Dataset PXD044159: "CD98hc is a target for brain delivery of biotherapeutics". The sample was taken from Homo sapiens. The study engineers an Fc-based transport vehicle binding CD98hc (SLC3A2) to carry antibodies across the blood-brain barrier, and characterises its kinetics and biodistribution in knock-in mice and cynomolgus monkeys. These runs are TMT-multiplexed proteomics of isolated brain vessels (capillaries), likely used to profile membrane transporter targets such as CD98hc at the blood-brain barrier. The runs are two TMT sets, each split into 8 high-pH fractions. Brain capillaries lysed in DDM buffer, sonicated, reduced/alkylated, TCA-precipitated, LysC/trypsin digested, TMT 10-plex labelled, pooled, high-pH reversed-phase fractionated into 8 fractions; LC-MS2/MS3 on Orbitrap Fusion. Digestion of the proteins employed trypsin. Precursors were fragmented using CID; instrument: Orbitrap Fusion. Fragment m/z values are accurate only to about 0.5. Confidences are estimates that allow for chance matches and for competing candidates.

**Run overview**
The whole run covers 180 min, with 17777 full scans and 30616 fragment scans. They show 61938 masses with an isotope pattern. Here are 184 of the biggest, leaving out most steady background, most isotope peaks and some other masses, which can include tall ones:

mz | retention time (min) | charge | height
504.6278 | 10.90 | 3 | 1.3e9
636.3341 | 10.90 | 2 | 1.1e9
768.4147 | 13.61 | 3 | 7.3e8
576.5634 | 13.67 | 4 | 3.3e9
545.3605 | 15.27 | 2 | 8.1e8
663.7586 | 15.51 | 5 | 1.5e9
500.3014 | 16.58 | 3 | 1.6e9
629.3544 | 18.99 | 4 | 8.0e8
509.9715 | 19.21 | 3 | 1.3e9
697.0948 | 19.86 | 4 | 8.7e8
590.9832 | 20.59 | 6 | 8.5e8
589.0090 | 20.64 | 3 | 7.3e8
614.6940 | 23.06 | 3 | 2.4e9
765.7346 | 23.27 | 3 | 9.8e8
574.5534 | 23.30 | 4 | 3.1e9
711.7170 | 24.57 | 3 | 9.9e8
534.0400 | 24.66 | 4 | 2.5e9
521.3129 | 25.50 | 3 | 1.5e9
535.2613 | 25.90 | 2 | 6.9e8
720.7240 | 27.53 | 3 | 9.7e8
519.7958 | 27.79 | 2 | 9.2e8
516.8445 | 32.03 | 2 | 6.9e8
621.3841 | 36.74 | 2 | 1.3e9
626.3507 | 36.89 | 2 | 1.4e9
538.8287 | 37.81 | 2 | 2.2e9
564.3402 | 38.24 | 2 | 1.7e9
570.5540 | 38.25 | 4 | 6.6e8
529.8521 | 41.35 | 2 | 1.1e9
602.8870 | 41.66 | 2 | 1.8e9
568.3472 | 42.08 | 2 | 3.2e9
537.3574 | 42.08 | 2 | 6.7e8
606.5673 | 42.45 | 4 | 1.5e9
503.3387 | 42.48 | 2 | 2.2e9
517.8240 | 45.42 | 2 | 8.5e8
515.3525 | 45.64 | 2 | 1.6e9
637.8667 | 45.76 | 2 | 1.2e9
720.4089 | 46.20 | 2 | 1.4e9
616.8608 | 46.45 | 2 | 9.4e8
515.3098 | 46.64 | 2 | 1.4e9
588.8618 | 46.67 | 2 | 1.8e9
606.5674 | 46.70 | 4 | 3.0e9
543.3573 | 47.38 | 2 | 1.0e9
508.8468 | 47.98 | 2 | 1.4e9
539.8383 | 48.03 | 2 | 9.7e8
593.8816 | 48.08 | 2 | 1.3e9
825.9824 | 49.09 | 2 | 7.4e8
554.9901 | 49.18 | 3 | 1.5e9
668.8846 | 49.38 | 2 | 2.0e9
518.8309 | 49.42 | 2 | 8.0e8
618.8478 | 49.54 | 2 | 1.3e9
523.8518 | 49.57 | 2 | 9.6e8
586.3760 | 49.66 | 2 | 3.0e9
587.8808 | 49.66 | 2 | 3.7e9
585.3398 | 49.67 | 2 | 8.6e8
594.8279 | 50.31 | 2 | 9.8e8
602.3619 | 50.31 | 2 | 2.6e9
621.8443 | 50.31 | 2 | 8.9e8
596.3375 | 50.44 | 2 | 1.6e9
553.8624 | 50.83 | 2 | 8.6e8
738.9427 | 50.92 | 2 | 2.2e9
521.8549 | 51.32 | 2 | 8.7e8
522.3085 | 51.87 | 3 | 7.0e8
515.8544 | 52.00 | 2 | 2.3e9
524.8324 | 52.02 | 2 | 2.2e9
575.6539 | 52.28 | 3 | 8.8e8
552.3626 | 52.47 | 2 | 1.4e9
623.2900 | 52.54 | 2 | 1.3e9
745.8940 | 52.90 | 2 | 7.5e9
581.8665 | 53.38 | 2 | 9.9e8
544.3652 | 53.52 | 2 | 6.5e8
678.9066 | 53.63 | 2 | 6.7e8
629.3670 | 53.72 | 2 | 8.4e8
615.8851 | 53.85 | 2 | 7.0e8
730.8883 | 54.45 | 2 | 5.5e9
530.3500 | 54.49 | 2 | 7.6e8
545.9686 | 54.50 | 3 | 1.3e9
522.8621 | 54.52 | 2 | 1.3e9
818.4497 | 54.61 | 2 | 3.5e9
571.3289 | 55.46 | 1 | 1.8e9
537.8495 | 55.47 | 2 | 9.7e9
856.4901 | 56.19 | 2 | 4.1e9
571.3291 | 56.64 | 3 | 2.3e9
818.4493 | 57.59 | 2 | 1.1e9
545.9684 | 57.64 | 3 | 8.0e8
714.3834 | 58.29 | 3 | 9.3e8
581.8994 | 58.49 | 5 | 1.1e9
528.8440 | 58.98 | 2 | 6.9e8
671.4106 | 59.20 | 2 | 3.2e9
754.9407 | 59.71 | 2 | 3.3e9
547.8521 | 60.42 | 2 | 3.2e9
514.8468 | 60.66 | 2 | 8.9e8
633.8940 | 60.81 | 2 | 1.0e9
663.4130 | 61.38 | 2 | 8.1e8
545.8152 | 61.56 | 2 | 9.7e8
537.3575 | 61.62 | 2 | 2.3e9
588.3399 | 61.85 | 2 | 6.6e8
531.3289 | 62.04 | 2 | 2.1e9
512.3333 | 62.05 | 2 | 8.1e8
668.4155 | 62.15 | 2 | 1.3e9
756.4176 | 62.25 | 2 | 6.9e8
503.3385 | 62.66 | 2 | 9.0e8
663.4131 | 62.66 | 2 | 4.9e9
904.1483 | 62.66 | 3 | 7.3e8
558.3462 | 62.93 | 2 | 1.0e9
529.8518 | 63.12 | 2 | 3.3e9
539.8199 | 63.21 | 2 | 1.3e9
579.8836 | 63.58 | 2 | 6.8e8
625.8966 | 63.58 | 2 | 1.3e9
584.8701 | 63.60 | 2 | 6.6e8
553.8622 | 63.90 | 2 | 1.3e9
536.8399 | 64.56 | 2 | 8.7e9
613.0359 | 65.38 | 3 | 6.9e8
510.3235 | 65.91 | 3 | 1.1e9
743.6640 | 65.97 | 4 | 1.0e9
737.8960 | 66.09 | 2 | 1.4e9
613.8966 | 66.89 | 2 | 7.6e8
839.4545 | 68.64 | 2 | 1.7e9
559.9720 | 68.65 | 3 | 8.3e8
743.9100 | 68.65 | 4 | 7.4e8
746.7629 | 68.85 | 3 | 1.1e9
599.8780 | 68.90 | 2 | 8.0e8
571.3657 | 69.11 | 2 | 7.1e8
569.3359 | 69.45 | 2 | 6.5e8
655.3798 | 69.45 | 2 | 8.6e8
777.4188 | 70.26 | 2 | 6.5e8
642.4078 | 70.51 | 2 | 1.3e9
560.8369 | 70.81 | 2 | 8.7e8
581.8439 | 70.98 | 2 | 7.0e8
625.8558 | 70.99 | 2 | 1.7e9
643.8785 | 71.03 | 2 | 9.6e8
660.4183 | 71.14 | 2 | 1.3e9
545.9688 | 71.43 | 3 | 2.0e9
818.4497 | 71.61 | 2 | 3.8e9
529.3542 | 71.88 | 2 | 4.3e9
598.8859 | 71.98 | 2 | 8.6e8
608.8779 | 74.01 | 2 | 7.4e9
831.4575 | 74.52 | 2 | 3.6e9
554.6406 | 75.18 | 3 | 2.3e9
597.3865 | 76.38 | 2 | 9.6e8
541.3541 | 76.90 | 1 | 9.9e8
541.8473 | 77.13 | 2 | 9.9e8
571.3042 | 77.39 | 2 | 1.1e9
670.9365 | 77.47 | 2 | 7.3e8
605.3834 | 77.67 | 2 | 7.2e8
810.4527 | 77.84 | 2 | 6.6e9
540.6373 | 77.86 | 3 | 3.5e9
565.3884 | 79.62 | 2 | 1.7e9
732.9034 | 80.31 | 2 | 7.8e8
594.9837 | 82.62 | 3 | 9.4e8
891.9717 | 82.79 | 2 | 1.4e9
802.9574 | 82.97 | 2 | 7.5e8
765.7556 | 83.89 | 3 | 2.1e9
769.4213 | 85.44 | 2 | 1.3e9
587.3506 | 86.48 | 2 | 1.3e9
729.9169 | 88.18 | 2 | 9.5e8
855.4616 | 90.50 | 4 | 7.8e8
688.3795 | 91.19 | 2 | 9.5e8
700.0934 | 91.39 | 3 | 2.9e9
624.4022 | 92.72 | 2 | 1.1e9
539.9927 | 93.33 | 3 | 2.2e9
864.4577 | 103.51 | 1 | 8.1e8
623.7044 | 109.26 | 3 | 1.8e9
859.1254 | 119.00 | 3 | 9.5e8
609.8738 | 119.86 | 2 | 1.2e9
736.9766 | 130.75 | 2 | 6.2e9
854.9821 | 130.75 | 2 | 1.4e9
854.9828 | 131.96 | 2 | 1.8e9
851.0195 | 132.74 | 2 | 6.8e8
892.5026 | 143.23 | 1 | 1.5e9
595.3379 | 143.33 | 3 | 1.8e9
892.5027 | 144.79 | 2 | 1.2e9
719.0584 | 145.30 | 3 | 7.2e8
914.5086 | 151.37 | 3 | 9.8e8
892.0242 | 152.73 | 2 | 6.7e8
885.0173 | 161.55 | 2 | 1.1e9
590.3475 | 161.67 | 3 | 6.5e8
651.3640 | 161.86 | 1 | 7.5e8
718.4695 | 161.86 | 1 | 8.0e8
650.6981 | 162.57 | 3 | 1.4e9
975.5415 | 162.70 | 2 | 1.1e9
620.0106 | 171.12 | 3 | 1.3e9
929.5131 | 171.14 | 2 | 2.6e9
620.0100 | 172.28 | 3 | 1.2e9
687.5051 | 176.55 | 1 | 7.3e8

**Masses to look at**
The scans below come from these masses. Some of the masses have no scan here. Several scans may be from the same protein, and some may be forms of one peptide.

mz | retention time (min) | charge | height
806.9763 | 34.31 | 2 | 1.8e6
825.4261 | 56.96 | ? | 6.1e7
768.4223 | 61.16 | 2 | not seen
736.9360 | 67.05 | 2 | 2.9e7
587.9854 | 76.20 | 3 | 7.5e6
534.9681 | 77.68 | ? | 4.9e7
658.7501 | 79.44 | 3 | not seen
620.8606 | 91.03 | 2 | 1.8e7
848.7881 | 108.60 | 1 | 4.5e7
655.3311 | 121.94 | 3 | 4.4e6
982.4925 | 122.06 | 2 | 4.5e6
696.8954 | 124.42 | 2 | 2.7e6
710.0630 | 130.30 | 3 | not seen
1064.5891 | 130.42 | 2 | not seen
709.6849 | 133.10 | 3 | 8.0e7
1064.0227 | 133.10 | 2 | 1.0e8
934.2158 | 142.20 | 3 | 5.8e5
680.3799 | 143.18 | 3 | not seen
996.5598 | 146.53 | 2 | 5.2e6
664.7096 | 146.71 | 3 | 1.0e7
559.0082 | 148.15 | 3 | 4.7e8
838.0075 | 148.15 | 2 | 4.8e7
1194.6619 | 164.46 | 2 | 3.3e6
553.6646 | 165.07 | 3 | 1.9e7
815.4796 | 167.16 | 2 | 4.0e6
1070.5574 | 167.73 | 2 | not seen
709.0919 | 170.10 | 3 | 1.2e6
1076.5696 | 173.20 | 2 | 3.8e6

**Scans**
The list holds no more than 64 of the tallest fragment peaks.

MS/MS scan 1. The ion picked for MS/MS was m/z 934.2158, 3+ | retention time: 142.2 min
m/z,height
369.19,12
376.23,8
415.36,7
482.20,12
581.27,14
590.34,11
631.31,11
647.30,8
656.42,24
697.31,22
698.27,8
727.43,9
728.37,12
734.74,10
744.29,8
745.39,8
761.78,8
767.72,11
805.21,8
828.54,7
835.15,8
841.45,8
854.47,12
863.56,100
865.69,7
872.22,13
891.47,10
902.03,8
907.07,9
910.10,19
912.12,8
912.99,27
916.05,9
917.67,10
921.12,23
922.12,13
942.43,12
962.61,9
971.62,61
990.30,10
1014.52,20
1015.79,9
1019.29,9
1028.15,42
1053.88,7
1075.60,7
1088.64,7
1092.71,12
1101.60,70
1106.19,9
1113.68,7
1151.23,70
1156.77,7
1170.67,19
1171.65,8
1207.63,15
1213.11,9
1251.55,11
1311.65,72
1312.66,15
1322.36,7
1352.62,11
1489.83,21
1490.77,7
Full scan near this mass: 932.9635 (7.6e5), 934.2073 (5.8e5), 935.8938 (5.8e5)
Possible identities:
#1 SVSLIVFLTDGK(tmt)PTVGETHTLK(tmt), 0.99
Annotation: 369.19 -> b4-H2O | 376.23 -> y1 | 482.20 -> b5-H2O | 581.27 -> b6-H2O | 590.34 -> y3 | 656.42 -> y10^2 | 727.43 -> y4 | 728.37 -> b7-H2O | 745.39 -> b12^2 | 828.54 -> y5 | 835.15 -> y11^2 | 841.45 -> b8-H2O | 863.56 -> y12^2 | 872.22 -> y20^3 | 912.12 -> y13-H2O^2 | 921.12 -> y13^2 | 942.43 -> b9-H2O | 962.61 -> y14-H2O^2 | 971.62 -> y14^2 | 1014.52 -> y7 | 1019.29 -> y15-H2O^2 | 1028.15 -> y15^2 | 1075.60 -> b10 | 1092.71 -> y16-H2O^2 | 1101.60 -> y16^2 | 1106.19 -> b19^2 | 1113.68 -> y8 | 1151.23 -> y17^2 | 1156.77 -> b20^2 | 1207.63 -> y18^2 | 1213.11 -> b21^2 | 1311.65 -> y10 | 1312.66 -> y10 iso1 | 1489.83 -> b12 | 1490.77 -> b12 iso1

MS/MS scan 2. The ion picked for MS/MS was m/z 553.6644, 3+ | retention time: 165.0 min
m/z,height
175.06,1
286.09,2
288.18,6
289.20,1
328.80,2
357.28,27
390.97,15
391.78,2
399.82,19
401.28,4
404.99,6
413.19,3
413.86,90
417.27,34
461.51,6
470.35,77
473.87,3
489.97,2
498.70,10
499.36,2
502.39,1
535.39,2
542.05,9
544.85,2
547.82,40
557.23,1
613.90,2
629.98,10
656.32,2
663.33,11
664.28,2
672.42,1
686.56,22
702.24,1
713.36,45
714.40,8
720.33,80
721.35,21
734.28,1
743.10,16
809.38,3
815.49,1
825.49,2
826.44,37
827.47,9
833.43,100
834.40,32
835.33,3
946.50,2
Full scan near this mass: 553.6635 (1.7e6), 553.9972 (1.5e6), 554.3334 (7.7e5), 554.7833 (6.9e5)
Possible identities:
#1 (tmt)-IAQNGILGDFIIR, 0.99
Annotation: 288.18 -> y2 | 328.80 -> b4^2 | 357.28 -> b5^2 | 401.28 -> y3 | 413.86 -> b6^2 | 417.27 -> y7^2 | 470.35 -> b7^2 | 473.87 -> y8^2 | 498.70 -> b8^2 | 547.82 -> precursor-H2O^3 | 629.98 -> b10^2 | 656.32 -> b4 | 663.33 -> y5 | 664.28 -> y5 iso1 | 686.56 -> b11^2 | 713.36 -> b5 | 714.40 -> b5 iso1 | 720.33 -> y6 | 721.35 -> y6 iso1 | 743.10 -> b12^2 | 809.38 -> b6-NH3 | 826.44 -> b6 | 827.47 -> b6 iso1 | 833.43 -> y7 | 834.40 -> y7 iso1 | 946.50 -> y8

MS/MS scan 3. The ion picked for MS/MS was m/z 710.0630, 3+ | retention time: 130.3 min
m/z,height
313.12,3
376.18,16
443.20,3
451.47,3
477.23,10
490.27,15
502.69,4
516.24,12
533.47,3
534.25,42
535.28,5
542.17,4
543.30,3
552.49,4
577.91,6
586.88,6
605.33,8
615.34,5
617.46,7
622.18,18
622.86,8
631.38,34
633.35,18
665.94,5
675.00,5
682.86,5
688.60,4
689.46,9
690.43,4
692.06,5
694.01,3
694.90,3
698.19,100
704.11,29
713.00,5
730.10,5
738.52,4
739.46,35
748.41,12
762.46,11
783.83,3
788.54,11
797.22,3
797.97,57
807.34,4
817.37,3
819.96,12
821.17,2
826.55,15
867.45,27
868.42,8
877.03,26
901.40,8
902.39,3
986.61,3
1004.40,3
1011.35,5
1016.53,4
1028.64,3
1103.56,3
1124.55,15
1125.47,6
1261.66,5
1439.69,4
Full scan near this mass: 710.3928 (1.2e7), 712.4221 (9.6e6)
Possible identities:
#1 (tmt)-NVVFVLDSSASM(ox)VGTK(tmt), 0.99
Annotation: 376.18 -> y1 | 443.20 -> b2 | 477.23 -> y2 | 516.24 -> y3-H2O | 534.25 -> y3 | 535.28 -> y3 iso1 | 542.17 -> b3 | 552.49 -> b8^2 | 586.88 -> b9-H2O^2 | 605.33 -> y10-H2O^2 | 615.34 -> y4-H2O | 622.18 -> b10-H2O^2 | 631.38 -> b10^2 | 633.35 -> y4 | 665.94 -> b11-H2O^2 | 675.00 -> b11^2 | 689.46 -> b4 | 690.43 -> b4 iso1 | 704.11 -> precursor-H2O^3 | 739.46 -> b12-H2O^2 | 748.41 -> b12^2 | 762.46 -> y5-H2O | 788.54 -> b5 | 797.97 -> b13^2 | 817.37 -> b14-H2O^2 | 826.55 -> b14^2 | 867.45 -> y6 | 868.42 -> y6 iso1 | 877.03 -> b15^2 | 901.40 -> b6 | 902.39 -> b6 iso1 | 1016.53 -> b7 | 1103.56 -> b8 | 1261.66 -> b10 | 1439.69 -> y12

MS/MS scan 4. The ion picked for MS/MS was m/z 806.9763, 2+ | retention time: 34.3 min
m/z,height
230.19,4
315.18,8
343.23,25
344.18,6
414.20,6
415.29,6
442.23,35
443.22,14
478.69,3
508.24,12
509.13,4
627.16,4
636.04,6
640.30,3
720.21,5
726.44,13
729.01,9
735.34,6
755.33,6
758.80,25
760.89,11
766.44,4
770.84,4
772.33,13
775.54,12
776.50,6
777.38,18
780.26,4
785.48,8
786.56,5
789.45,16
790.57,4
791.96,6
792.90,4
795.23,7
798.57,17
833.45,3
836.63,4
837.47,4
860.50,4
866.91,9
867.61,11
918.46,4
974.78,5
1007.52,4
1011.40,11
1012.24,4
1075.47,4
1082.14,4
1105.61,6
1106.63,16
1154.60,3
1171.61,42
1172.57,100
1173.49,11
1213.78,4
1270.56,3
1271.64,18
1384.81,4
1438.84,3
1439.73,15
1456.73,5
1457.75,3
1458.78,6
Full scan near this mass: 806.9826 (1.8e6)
Possible identities:
#1 (tmt)-LVPTHTQVPVHR, 0.99
Annotation: 315.18 -> a1 | 343.23 -> b1 | 414.20 -> a2 | 442.23 -> b2 | 443.22 -> b2 iso1 | 508.24 -> y4 | 509.13 -> y4 iso1 | 636.04 -> y11^2 | 640.30 -> b4 | 735.34 -> y6 | 777.38 -> b5 | 860.50 -> b6-H2O | 1105.61 -> b8 | 1154.60 -> y10-NH3 | 1171.61 -> y10 | 1270.56 -> y11 | 1438.84 -> b11

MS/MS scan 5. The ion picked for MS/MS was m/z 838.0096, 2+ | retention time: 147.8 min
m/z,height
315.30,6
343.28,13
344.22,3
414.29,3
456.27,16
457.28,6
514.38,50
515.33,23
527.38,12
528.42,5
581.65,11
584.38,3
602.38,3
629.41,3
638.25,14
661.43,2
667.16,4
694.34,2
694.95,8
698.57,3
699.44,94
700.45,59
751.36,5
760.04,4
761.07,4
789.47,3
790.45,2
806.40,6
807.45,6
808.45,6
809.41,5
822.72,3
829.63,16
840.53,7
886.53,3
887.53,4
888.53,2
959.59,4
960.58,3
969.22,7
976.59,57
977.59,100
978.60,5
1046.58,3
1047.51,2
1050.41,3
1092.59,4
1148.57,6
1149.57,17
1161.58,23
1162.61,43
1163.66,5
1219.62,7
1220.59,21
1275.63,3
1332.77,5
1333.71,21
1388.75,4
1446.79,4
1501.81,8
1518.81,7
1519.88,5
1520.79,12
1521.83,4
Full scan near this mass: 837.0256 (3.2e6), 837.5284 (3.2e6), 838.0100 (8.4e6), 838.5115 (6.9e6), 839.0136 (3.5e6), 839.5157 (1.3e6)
Possible identities:
#1 (tmt)-LLAGDHPIDLLLR, 0.99
Annotation: 315.30 -> a1 | 343.28 -> b1 | 456.27 -> b2 | 457.28 -> b2 iso1 | 514.38 -> y4 | 515.33 -> y4 iso1 | 527.38 -> b3 | 528.42 -> b3 iso1 | 581.65 -> b9^2 | 584.38 -> b4 | 629.41 -> y5 | 699.44 -> b5 | 808.45 -> a6 | 959.59 -> y8-NH3 | 960.58 -> y8-NH3 iso1 | 976.59 -> y8 | 1046.58 -> b8 | 1047.51 -> b8 iso1 | 1148.57 -> y10 | 1161.58 -> b9 | 1219.62 -> y11 | 1332.77 -> y12

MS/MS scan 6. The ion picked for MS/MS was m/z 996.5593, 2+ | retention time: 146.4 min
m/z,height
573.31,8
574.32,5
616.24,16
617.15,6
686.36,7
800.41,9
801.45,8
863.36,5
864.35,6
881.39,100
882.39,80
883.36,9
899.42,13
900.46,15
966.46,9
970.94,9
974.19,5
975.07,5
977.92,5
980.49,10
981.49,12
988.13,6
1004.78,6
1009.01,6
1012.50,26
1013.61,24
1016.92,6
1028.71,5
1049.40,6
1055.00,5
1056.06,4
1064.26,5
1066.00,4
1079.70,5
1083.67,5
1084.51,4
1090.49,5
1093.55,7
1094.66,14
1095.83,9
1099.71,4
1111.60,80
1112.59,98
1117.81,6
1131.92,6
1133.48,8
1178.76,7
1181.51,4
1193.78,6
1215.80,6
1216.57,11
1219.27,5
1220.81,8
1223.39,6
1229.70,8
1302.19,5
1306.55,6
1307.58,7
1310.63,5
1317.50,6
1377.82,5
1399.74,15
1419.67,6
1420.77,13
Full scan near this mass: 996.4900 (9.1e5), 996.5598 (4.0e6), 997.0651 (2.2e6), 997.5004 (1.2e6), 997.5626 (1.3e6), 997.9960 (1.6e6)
Possible identities:
#1 (tmt)-TLELNVLVPPAPPSC(cam)R, 0.90
Annotation: 573.31 -> b3 | 616.24 -> y5 | 617.15 -> y5 iso1 | 686.36 -> b4 | 800.41 -> b5 | 863.36 -> y8-H2O | 864.35 -> y8-NH3 | 881.39 -> y8 | 899.42 -> b6 | 980.49 -> y9 | 1012.50 -> b7 | 1083.67 -> a8 | 1094.66 -> b8-NH3 | 1095.83 -> b8-NH3 iso1 | 1111.60 -> b8 | 1306.55 -> y12 | 1419.67 -> y13

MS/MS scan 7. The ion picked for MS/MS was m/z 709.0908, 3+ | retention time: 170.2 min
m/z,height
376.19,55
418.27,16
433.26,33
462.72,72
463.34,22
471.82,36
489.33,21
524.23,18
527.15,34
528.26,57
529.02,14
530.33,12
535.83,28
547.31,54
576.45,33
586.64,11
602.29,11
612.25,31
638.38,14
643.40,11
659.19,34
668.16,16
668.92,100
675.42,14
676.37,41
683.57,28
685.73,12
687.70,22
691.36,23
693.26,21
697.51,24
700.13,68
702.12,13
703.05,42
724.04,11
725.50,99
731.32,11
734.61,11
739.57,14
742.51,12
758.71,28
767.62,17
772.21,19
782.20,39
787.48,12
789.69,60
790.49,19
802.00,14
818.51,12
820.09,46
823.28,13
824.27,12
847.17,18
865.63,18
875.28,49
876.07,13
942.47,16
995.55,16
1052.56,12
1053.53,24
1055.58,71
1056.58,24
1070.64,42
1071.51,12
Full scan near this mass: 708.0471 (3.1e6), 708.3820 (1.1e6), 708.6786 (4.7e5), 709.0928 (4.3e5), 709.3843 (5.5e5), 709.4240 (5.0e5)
Possible identities:
#1 (tmt)-GSLPVTSALPALLENGK(tmt), 0.99
Annotation: 376.19 -> y1 | 433.26 -> y2 | 462.72 -> b8-H2O^2 | 471.82 -> b8^2 | 528.26 -> b9^2 | 530.33 -> y3-NH3 | 535.83 -> y8^2 | 547.31 -> y3 | 612.25 -> b11^2 | 668.92 -> b12^2 | 676.37 -> y4 | 703.05 -> precursor-H2O^3 | 725.50 -> b13^2 | 820.09 -> y14^2 | 847.17 -> b15^2 | 942.47 -> b8 | 1055.58 -> b9 | 1056.58 -> b9 iso1 | 1070.64 -> y8 | 1071.51 -> y8 iso1

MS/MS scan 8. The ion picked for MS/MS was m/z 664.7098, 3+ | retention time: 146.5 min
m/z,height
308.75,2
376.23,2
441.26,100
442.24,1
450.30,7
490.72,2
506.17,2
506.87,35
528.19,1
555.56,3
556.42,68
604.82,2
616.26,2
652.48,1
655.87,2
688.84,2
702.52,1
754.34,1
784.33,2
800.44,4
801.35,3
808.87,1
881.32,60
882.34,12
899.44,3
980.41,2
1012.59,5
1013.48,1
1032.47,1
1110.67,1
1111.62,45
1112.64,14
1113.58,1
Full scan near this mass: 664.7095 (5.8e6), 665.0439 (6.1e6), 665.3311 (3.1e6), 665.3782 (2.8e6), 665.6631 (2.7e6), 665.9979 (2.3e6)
The same neutral mass as scan 6, in a different charge state and at about the same time. The peaks in common include scan 6's b5, b6, b7, b8, y5, y8 and y9.
Possible identities:
#1 (tmt)-TLELNVLVPPAPPSC(cam)R, 0.90
Annotation: 308.75 -> y5^2 | 441.26 -> y8^2 | 450.30 -> b6^2 | 490.72 -> y9^2 | 506.87 -> b7^2 | 556.42 -> b8^2 | 604.82 -> b9^2 | 616.26 -> y5 | 688.84 -> b11^2 | 784.33 -> y7 | 800.44 -> b5 | 881.32 -> y8 | 882.34 -> y8 iso1 | 899.44 -> b6 | 980.41 -> y9 | 1012.59 -> b7 | 1013.48 -> b7 iso1 | 1111.62 -> b8 | 1112.64 -> b8 iso1

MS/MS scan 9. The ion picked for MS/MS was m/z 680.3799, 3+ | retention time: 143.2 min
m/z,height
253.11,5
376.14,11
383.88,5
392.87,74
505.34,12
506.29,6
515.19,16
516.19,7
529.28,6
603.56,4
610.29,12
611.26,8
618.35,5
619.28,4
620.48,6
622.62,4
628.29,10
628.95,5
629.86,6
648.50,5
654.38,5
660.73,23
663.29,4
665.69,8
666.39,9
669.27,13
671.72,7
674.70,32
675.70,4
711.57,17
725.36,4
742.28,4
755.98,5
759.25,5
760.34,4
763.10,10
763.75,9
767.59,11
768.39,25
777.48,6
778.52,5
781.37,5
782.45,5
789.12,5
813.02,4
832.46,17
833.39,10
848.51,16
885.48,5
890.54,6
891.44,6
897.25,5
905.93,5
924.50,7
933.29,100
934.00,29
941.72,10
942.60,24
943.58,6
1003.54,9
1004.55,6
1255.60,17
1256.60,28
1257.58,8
Possible identities:
#1 (tmt)-DALFTILHDLRPQDR, 0.99
Annotation: 392.87 -> y6^2 | 515.19 -> y4 | 529.28 -> b3 | 628.29 -> b9^2 | 654.38 -> y5-NH3 | 674.70 -> precursor-H2O^3 | 755.98 -> y12^2 | 763.10 -> b11^2 | 777.48 -> b5 | 890.54 -> b6 | 933.29 -> b14^2 | 1003.54 -> b7 | 1004.55 -> b7 iso1 | 1255.60 -> b9

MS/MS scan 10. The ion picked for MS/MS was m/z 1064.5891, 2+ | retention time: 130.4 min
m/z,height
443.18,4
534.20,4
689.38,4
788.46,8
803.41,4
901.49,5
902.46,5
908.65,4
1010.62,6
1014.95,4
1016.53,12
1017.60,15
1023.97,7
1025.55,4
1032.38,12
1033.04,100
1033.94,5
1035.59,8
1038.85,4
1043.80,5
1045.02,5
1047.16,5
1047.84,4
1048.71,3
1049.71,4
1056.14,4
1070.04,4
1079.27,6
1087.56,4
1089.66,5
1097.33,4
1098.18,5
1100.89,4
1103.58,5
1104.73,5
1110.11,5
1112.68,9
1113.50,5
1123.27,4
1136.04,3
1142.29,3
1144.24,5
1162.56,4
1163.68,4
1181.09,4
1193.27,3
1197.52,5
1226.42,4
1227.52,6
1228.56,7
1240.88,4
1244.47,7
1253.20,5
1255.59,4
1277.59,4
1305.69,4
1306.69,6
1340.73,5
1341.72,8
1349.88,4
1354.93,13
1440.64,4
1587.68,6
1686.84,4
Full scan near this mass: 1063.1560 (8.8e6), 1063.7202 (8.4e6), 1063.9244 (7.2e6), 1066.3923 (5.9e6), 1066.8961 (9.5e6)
Same neutral mass as scan 3, at another charge and at about the same time. The peaks in common include that scan's b2, b4, b5, b6, b7, b8 and y3.
Possible identities:
#1 (tmt)-NVVFVLDSSASM(ox)VGTK(tmt), 0.90
Annotation: 443.18 -> b2 | 534.20 -> y3 | 689.38 -> b4 | 788.46 -> b5 | 901.49 -> b6 | 1016.53 -> b7 | 1025.55 -> y8 | 1103.58 -> b8 | 1112.68 -> y9 | 1113.50 -> y9 iso1 | 1227.52 -> y10 | 1340.73 -> y11

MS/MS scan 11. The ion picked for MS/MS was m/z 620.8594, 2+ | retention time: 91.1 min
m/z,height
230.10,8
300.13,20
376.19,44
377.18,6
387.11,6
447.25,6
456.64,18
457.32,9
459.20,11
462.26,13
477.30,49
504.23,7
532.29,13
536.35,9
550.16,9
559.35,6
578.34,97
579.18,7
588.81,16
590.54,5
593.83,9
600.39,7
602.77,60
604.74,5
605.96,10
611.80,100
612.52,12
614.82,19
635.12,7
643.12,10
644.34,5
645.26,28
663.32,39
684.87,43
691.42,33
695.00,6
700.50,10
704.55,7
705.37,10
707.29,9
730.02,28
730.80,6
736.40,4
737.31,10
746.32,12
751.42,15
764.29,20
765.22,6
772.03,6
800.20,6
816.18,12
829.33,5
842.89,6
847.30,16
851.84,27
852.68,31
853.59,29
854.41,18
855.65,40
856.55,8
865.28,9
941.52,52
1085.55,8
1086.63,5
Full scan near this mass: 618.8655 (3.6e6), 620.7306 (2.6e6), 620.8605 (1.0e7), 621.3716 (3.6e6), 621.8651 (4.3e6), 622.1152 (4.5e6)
Possible identities:
#1 LWSYLTTK(tmt), 0.99
Annotation: 300.13 -> b2 | 376.19 -> y1 | 377.18 -> y1 iso1 | 387.11 -> b3 | 459.20 -> y2-H2O | 477.30 -> y2 | 532.29 -> b4-H2O | 550.16 -> b4 | 578.34 -> y3 | 579.18 -> y3 iso1 | 611.80 -> precursor-H2O^2 | 645.26 -> b5-H2O | 663.32 -> b5 | 691.42 -> y4 | 736.40 -> a6 | 746.32 -> b6-H2O | 764.29 -> b6 | 765.22 -> b6 iso1 | 847.30 -> b7-H2O | 865.28 -> b7 | 941.52 -> y6

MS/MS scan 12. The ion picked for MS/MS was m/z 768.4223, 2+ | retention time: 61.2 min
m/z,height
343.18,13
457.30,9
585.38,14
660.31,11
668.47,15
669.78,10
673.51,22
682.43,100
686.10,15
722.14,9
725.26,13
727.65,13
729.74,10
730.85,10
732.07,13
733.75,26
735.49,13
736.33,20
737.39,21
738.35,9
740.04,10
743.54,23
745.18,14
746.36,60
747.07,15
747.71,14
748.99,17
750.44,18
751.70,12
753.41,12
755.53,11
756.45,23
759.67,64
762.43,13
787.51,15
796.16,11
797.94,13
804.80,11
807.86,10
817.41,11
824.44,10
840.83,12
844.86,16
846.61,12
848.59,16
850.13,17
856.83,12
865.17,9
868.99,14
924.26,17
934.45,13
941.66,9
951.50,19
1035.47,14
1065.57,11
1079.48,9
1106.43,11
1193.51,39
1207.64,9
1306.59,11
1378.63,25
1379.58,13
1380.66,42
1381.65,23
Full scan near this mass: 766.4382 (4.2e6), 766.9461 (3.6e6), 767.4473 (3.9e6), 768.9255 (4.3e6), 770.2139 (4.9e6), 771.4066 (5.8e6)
Possible identities:
#1 (tmt)-LNQTTFTATRPG, 0.99
Annotation: 343.18 -> b1 | 457.30 -> b2 | 585.38 -> b3 | 668.47 -> b4-H2O | 682.43 -> b10^2 | 759.67 -> precursor-H2O^2 | 787.51 -> b5 | 934.45 -> b6 | 951.50 -> y9 | 1035.47 -> b7 | 1079.48 -> y10 | 1106.43 -> b8 | 1193.51 -> y11 | 1207.64 -> b9

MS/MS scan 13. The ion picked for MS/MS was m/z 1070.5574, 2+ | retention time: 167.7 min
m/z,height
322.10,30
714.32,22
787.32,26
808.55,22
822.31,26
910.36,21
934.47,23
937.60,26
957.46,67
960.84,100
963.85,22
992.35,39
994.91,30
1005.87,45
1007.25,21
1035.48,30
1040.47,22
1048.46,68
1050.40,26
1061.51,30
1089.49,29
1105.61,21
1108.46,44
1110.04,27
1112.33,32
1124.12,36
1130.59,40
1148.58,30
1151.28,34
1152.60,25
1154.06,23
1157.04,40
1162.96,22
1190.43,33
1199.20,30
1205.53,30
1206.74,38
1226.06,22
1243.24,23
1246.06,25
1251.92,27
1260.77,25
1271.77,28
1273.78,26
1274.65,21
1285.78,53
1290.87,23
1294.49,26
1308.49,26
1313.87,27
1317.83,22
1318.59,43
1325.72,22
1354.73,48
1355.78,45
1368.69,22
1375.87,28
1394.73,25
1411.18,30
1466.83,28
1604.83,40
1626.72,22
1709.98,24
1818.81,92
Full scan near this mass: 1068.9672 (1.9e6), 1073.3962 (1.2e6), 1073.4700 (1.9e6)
Possible identities:
#1 (tmt)-GQVC(cam)IFTIGIGNDVDFR, 0.99
Annotation: 322.10 -> y2 | 787.32 -> b5 | 822.31 -> y7 | 934.47 -> b6 | 992.35 -> y9 | 1035.48 -> b7 | 1061.51 -> precursor-H2O^2 | 1105.61 -> y10 | 1130.59 -> b8-H2O | 1148.58 -> b8 | 1205.53 -> b9 | 1318.59 -> b10 | 1466.83 -> y13 | 1604.83 -> b13 | 1626.72 -> y14 | 1818.81 -> b15

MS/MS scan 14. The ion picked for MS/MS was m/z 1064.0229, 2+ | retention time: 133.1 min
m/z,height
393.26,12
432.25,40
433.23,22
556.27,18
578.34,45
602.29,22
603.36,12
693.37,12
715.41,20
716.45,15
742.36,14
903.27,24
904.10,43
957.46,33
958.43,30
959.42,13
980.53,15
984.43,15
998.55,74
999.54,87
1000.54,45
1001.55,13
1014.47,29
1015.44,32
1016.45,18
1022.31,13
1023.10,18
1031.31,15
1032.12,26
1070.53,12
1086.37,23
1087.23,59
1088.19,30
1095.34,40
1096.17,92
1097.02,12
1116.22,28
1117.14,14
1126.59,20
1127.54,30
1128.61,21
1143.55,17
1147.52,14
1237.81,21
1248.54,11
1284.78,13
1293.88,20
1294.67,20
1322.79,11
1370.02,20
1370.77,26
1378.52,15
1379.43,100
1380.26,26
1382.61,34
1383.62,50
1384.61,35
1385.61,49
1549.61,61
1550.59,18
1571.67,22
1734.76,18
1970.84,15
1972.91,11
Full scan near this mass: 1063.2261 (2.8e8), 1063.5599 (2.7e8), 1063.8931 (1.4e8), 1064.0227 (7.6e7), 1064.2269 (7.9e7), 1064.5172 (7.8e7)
Possible identities:
#1 (tmt)-YYWGGQYTWDMAK(tmt), 0.90
Annotation: 393.26 -> b1 | 556.27 -> b2 | 578.34 -> y3 | 693.37 -> y4 | 742.36 -> b3 | 980.53 -> y6 | 984.43 -> b6 | 1126.59 -> y7-NH3 | 1143.55 -> y7 | 1147.52 -> b7 | 1248.54 -> b8 | 1385.61 -> y10 | 1549.61 -> b10 | 1550.59 -> b10 iso1 | 1571.67 -> y11 | 1734.76 -> y12

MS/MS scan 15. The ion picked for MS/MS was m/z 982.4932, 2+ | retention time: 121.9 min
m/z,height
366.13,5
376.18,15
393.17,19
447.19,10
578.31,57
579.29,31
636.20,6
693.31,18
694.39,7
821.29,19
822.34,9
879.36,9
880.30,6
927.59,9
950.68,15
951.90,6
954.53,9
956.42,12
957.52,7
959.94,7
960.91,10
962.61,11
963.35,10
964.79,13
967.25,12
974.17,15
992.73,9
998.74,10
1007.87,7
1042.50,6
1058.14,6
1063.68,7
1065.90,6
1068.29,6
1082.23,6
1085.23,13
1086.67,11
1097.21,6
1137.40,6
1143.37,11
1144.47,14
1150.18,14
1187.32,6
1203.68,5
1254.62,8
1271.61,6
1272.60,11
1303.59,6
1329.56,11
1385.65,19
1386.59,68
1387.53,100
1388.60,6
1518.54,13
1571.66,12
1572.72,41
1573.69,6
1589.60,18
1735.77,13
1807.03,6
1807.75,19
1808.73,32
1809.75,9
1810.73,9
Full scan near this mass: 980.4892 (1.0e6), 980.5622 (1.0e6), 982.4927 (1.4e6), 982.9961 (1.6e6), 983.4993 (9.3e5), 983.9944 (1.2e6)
Against scan 14, the neutral mass is about 163.06 Da lighter. The peaks in common include scan 14's b1, y3, y7, y10 and y11. Shifted by that mass: scan 14's b6 to 821.29 (b5 here), b10 to 1386.59 (b9 here).
Possible identities:
#1 (tmt)-YWGGQYTWDMAK(tmt), 0.99
Annotation: 376.18 -> y1 | 393.17 -> b1 | 447.19 -> y2 | 578.31 -> y3 | 693.31 -> b4 or y4 | 821.29 -> b5 | 822.34 -> b5 iso1 | 879.36 -> y5 | 880.30 -> y5 iso1 | 956.42 -> a6 | 963.35 -> y6-NH3 | 1143.37 -> y7 | 1385.65 -> y10 | 1386.59 -> b9 | 1571.66 -> y11

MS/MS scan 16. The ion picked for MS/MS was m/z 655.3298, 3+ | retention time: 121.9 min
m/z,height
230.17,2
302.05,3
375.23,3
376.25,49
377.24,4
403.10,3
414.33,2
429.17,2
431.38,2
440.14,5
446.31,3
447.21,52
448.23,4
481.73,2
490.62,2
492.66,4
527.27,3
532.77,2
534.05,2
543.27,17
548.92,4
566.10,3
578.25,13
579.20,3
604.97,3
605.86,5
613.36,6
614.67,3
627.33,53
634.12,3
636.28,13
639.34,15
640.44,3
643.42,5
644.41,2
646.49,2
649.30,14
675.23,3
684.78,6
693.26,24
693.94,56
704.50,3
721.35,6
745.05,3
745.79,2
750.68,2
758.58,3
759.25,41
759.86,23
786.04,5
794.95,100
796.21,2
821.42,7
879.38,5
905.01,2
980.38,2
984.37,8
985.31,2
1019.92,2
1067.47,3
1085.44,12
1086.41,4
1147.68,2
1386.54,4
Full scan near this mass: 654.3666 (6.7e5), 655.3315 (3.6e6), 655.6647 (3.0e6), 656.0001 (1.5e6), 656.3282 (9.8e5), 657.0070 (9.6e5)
The same neutral mass as scan 15, at another charge and at about the same time. Shared peaks include that scan's b5, b9, y1, y2, y3 and y5.
Possible identities:
#1 (tmt)-YWGGQYTWDMAK(tmt), 0.99
Annotation: 376.25 -> y1 | 377.24 -> y1 iso1 | 440.14 -> y5^2 | 447.21 -> y2 | 448.23 -> y2 iso1 | 490.62 -> y6^2 | 492.66 -> b6^2 | 543.27 -> b7^2 | 578.25 -> y3 | 627.33 -> b8-H2O^2 or y8-H2O^2 | 636.28 -> b3 or y8^2 | 649.30 -> precursor-H2O^3 | 693.26 -> y4 or b4 | 693.94 -> b9^2 | 759.25 -> b10^2 | 794.95 -> b11^2 | 821.42 -> b5 | 879.38 -> y5 | 980.38 -> y6 | 984.37 -> b6 | 985.31 -> b6 iso1 | 1067.47 -> b7-H2O | 1085.44 -> b7 | 1086.41 -> b7 iso1 | 1386.54 -> b9

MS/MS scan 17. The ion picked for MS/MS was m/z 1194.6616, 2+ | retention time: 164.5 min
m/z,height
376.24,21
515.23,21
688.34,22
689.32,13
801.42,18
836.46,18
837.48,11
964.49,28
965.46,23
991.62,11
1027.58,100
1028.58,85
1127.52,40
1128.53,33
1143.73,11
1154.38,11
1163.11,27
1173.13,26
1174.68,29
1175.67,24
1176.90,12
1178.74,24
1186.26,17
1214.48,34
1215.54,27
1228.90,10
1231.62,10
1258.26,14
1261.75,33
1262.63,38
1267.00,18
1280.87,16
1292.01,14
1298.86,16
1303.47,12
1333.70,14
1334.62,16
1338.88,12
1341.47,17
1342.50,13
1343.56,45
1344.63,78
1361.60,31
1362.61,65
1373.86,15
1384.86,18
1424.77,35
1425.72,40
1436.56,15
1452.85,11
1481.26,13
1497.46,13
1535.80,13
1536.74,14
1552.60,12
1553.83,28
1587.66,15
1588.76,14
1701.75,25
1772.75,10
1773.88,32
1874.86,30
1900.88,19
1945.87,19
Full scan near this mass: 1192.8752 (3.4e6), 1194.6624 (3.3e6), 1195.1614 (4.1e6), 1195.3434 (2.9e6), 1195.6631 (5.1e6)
Possible identities:
#1 (tmt)-TLATGYQYSFPELGAALK(tmt), 0.99
Annotation: 376.24 -> y1 | 515.23 -> b3 | 688.34 -> y5 | 689.32 -> y5 iso1 | 801.42 -> y6 | 836.46 -> b6 | 837.48 -> b6 iso1 | 964.49 -> b7 | 1027.58 -> y8 | 1127.52 -> b8 | 1128.53 -> b8 iso1 | 1174.68 -> y9 | 1175.67 -> y9 iso1 | 1214.48 -> b9 | 1215.54 -> b9 iso1 | 1261.75 -> y10 | 1333.70 -> a10 | 1343.56 -> b10-H2O | 1344.63 -> b10-NH3 | 1361.60 -> b10 | 1424.77 -> y11 | 1535.80 -> y12-NH3 | 1536.74 -> y12-NH3 iso1 | 1587.66 -> b12 | 1588.76 -> b12 iso1

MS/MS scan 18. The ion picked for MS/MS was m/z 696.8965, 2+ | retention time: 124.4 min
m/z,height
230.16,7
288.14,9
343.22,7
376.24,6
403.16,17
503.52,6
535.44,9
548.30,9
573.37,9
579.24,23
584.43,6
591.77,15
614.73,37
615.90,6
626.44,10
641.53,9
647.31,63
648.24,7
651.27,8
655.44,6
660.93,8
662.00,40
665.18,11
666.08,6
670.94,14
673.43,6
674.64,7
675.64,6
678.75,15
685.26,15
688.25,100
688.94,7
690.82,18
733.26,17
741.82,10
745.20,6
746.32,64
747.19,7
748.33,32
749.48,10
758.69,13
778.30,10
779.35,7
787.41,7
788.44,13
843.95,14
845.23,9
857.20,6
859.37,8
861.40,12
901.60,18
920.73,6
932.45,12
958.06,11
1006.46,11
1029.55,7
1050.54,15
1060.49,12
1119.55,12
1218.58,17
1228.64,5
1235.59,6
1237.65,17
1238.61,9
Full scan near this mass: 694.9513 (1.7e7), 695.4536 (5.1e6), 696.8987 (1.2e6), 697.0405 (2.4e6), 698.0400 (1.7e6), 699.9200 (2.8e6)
Possible identities:
#1 (tmt)-LC(cam)QDIFLVR, 0.99
Annotation: 343.22 -> b1 | 647.31 -> y5 | 648.24 -> y5 iso1 | 688.25 -> precursor-H2O^2 | 746.32 -> b4 | 747.19 -> b4 iso1 | 859.37 -> b5 | 1006.46 -> b6 | 1050.54 -> y8 | 1119.55 -> b7 | 1218.58 -> b8

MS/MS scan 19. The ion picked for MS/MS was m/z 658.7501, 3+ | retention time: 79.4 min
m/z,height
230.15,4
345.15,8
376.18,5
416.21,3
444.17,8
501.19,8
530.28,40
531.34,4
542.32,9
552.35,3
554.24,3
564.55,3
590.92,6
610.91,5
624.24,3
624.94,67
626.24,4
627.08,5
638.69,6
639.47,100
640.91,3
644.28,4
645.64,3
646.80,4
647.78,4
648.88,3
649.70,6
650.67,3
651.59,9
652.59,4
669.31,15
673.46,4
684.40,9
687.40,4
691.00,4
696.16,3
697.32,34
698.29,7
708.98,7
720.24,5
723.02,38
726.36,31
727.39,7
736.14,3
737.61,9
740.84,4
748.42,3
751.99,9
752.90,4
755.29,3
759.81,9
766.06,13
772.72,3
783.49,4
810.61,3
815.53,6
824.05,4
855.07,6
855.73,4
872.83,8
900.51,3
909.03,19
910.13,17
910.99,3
Possible identities:
#1 (tmt)-DVGPVPPK(tmt)PVPGK(tmt), 0.99
Annotation: 345.15 -> b1 | 376.18 -> y1 | 444.17 -> b2 | 501.19 -> b3 | 530.28 -> y3 | 531.34 -> y3 iso1 | 542.32 -> y6^2 | 590.92 -> y7^2 | 624.94 -> b8^2 | 639.47 -> y8^2 | 669.31 -> a5 | 673.46 -> b9^2 | 697.32 -> b5 | 698.29 -> b5 iso1 | 723.02 -> b10^2 | 726.36 -> y5 | 727.39 -> y5 iso1 | 737.61 -> y10^2 | 766.06 -> y11^2 | 815.53 -> y12^2

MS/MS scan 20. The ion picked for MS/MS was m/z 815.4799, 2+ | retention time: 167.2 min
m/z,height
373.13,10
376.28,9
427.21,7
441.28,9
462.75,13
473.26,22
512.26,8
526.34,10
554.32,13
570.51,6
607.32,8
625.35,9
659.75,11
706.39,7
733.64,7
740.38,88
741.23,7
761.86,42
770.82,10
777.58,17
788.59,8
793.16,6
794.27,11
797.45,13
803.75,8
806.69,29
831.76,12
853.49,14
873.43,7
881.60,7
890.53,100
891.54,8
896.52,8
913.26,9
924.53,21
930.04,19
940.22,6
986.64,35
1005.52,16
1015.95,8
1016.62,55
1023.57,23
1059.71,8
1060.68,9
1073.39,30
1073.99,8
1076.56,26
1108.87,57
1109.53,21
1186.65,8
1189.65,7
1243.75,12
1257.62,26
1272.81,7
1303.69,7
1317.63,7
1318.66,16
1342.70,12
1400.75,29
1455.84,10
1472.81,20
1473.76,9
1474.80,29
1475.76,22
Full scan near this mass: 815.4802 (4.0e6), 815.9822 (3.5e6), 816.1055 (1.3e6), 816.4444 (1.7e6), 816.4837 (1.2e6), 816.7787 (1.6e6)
Possible identities:
#1 (tmt)-PNLADLAVYGVLR, 0.99
Annotation: 427.21 -> y4-NH3 | 441.28 -> b2 | 526.34 -> a3 | 554.32 -> b3 | 625.35 -> b4 | 706.39 -> y6 | 740.38 -> b5 | 741.23 -> b5 iso1 | 777.58 -> y7 | 806.69 -> precursor-H2O^2 | 853.49 -> b6 | 873.43 -> y8-NH3 | 890.53 -> y8 | 891.54 -> y8 iso1 | 896.52 -> a7 | 924.53 -> b7 | 1005.52 -> y9 | 1023.57 -> b8 | 1076.56 -> y10 | 1186.65 -> b9 | 1189.65 -> y11 | 1243.75 -> b10 | 1303.69 -> y12 | 1342.70 -> b11 | 1455.84 -> b12

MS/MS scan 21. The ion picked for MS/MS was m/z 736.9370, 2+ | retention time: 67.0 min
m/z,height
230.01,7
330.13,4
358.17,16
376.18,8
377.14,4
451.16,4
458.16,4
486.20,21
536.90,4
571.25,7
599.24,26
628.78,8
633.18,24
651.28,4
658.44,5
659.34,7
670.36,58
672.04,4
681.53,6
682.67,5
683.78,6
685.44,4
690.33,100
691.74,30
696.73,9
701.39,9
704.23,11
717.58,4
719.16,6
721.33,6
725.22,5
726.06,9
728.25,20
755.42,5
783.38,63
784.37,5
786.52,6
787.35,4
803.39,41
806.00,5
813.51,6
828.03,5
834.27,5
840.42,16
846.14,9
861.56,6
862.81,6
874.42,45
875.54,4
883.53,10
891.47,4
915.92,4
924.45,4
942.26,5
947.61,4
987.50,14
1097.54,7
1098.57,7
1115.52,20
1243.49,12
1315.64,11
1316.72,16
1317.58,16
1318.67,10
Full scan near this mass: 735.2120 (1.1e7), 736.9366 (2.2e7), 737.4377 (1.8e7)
Possible identities:
#1 (tmt)-QQLAIGPC(cam)K(tmt), 0.99
Annotation: 330.13 -> a1 | 358.17 -> b1 | 376.18 -> y1 | 458.16 -> a2 | 486.20 -> b2 | 571.25 -> a3 | 599.24 -> b3 | 633.18 -> y3 | 670.36 -> b4 | 690.33 -> y4 | 755.42 -> a5 | 783.38 -> b5 | 784.37 -> b5 iso1 | 803.39 -> y5 | 840.42 -> b6 | 874.42 -> y6 | 875.54 -> y6 iso1 | 987.50 -> y7 | 1097.54 -> b8 | 1115.52 -> y8

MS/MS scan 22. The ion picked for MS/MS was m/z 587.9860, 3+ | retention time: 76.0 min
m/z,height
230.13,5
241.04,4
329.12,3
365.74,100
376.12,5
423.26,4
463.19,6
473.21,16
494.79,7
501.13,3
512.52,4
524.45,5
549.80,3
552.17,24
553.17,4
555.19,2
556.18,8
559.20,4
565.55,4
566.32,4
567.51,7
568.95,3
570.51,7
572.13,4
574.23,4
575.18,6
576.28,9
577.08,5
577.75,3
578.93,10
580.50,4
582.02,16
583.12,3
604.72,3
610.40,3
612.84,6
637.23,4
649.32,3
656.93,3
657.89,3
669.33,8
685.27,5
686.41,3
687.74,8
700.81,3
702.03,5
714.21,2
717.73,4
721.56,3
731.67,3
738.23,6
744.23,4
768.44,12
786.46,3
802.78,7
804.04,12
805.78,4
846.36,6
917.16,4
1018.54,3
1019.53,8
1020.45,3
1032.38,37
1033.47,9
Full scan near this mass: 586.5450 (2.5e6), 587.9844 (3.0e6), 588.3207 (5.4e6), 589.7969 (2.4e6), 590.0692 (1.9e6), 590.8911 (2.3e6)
Possible identities:
#1 (tmt)-YMYVMDTRPK(tmt), 0.99
Annotation: 365.74 -> y4^2 | 376.12 -> y1 | 423.26 -> y5^2 | 473.21 -> y2 | 582.02 -> precursor-H2O^3 | 768.44 -> b4-H2O | 786.46 -> b4 | 1032.38 -> b6 | 1033.47 -> b6 iso1

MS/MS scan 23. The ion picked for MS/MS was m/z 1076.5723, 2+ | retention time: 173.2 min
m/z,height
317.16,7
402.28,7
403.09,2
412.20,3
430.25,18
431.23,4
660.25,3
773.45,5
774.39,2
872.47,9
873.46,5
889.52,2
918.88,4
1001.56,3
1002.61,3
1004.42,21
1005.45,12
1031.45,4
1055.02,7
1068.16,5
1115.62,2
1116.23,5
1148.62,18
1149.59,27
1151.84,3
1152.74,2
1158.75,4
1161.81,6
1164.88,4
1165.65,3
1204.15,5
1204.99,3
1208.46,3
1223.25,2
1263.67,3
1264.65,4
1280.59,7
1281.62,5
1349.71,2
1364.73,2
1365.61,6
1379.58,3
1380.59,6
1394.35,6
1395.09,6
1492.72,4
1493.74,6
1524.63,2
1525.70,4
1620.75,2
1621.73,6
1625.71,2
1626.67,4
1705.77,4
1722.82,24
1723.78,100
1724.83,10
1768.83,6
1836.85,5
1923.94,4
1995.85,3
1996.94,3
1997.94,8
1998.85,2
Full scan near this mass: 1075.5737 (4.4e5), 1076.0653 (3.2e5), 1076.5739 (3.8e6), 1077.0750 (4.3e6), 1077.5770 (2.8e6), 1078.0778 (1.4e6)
Possible identities:
#1 (tmt)-SIPTC(cam)TDFEVIQFPLR, 0.99
Annotation: 317.16 -> b1 | 402.28 -> a2 | 412.20 -> b2-H2O | 430.25 -> b2 | 431.23 -> b2 iso1 | 660.25 -> y5 | 773.45 -> y6 | 774.39 -> y6 iso1 | 872.47 -> y7 | 873.46 -> y7 iso1 | 889.52 -> b6 | 1001.56 -> y8 | 1004.42 -> b7 | 1005.45 -> b7 iso1 | 1148.62 -> y9 | 1263.67 -> y10 | 1280.59 -> b9 | 1281.62 -> b9 iso1 | 1364.73 -> y11 | 1379.58 -> b10 | 1492.72 -> b11 | 1524.63 -> y12 | 1620.75 -> b12 | 1625.71 -> y13 | 1705.77 -> y14-NH3 | 1722.82 -> y14

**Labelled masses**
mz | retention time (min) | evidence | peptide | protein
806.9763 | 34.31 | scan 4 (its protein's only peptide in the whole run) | (tmt)-LVPTHTQVPVHR | SNX18 (rests on one peptide)
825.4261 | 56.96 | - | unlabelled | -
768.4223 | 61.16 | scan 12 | (tmt)-LNQTTFTATRPG | MT-CO2
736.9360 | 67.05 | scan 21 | (tmt)-QQLAIGPC(cam)K(tmt) | AGAP3
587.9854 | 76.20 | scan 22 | (tmt)-YMYVMDTRPK(tmt) | MTMR6
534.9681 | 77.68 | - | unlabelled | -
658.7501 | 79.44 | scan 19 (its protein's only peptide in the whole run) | (tmt)-DVGPVPPK(tmt)PVPGK(tmt) | DLG3 (rests on one peptide)
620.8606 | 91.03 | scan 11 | LWSYLTTK(tmt) | ITIH5
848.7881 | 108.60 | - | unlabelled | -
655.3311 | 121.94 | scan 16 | (tmt)-YWGGQYTWDMAK(tmt) | FGB
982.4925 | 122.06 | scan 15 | (tmt)-YWGGQYTWDMAK(tmt) | FGB
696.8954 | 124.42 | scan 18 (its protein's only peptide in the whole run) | (tmt)-LC(cam)QDIFLVR | PIEZO1 (rests on one peptide)
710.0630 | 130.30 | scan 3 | (tmt)-NVVFVLDSSASM(ox)VGTK(tmt) | ITIH5
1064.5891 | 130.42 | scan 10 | (tmt)-NVVFVLDSSASM(ox)VGTK(tmt) | ITIH5
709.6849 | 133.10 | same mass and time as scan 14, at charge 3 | (tmt)-YYWGGQYTWDMAK(tmt) | FGB
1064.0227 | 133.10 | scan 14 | (tmt)-YYWGGQYTWDMAK(tmt) | FGB
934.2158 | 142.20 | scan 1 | SVSLIVFLTDGK(tmt)PTVGETHTLK(tmt) | ITIH5
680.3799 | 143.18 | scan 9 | (tmt)-DALFTILHDLRPQDR | ITIH5
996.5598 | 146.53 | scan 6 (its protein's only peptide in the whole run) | (tmt)-TLELNVLVPPAPPSC(cam)R | ESAM (rests on one peptide)
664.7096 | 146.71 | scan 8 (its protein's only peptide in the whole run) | (tmt)-TLELNVLVPPAPPSC(cam)R | ESAM (rests on one peptide)
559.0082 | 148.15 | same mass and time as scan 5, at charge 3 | (tmt)-LLAGDHPIDLLLR | SPARCL1
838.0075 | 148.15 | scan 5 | (tmt)-LLAGDHPIDLLLR | SPARCL1
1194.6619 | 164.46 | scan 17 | (tmt)-TLATGYQYSFPELGAALK(tmt) | SDR39U1
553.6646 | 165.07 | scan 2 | (tmt)-IAQNGILGDFIIR | ITIH5
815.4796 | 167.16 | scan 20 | (tmt)-PNLADLAVYGVLR | PTGES2
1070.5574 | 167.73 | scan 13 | (tmt)-GQVC(cam)IFTIGIGNDVDFR | ITIH5
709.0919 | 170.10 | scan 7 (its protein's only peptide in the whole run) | (tmt)-GSLPVTSALPALLENGK(tmt) | IRAG1 (rests on one peptide)
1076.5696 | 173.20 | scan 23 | (tmt)-SIPTC(cam)TDFEVIQFPLR | SPARCL1

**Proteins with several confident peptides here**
- Scans 1, 2, 3, 9, 10, 11 and 13: 6 peptides of Inter-alpha-trypsin inhibitor heavy chain H5 (ITIH5, Q86UX2). These scans cover residues 249-261, 295-310, 316-330, 397-418, 429-445 and 576-583 of its 942 residues.
- Scans 5 and 23: 2 peptides of SPARC-like protein 1 (SPARCL1, Q14515). These scans cover residues 511-526 and 567-579 of its 664 residues.
- Scans 14, 15 and 16: 2 peptides of Fibrinogen beta chain (FGB, P02675). These scans cover residues 446-458 of its 491 residues.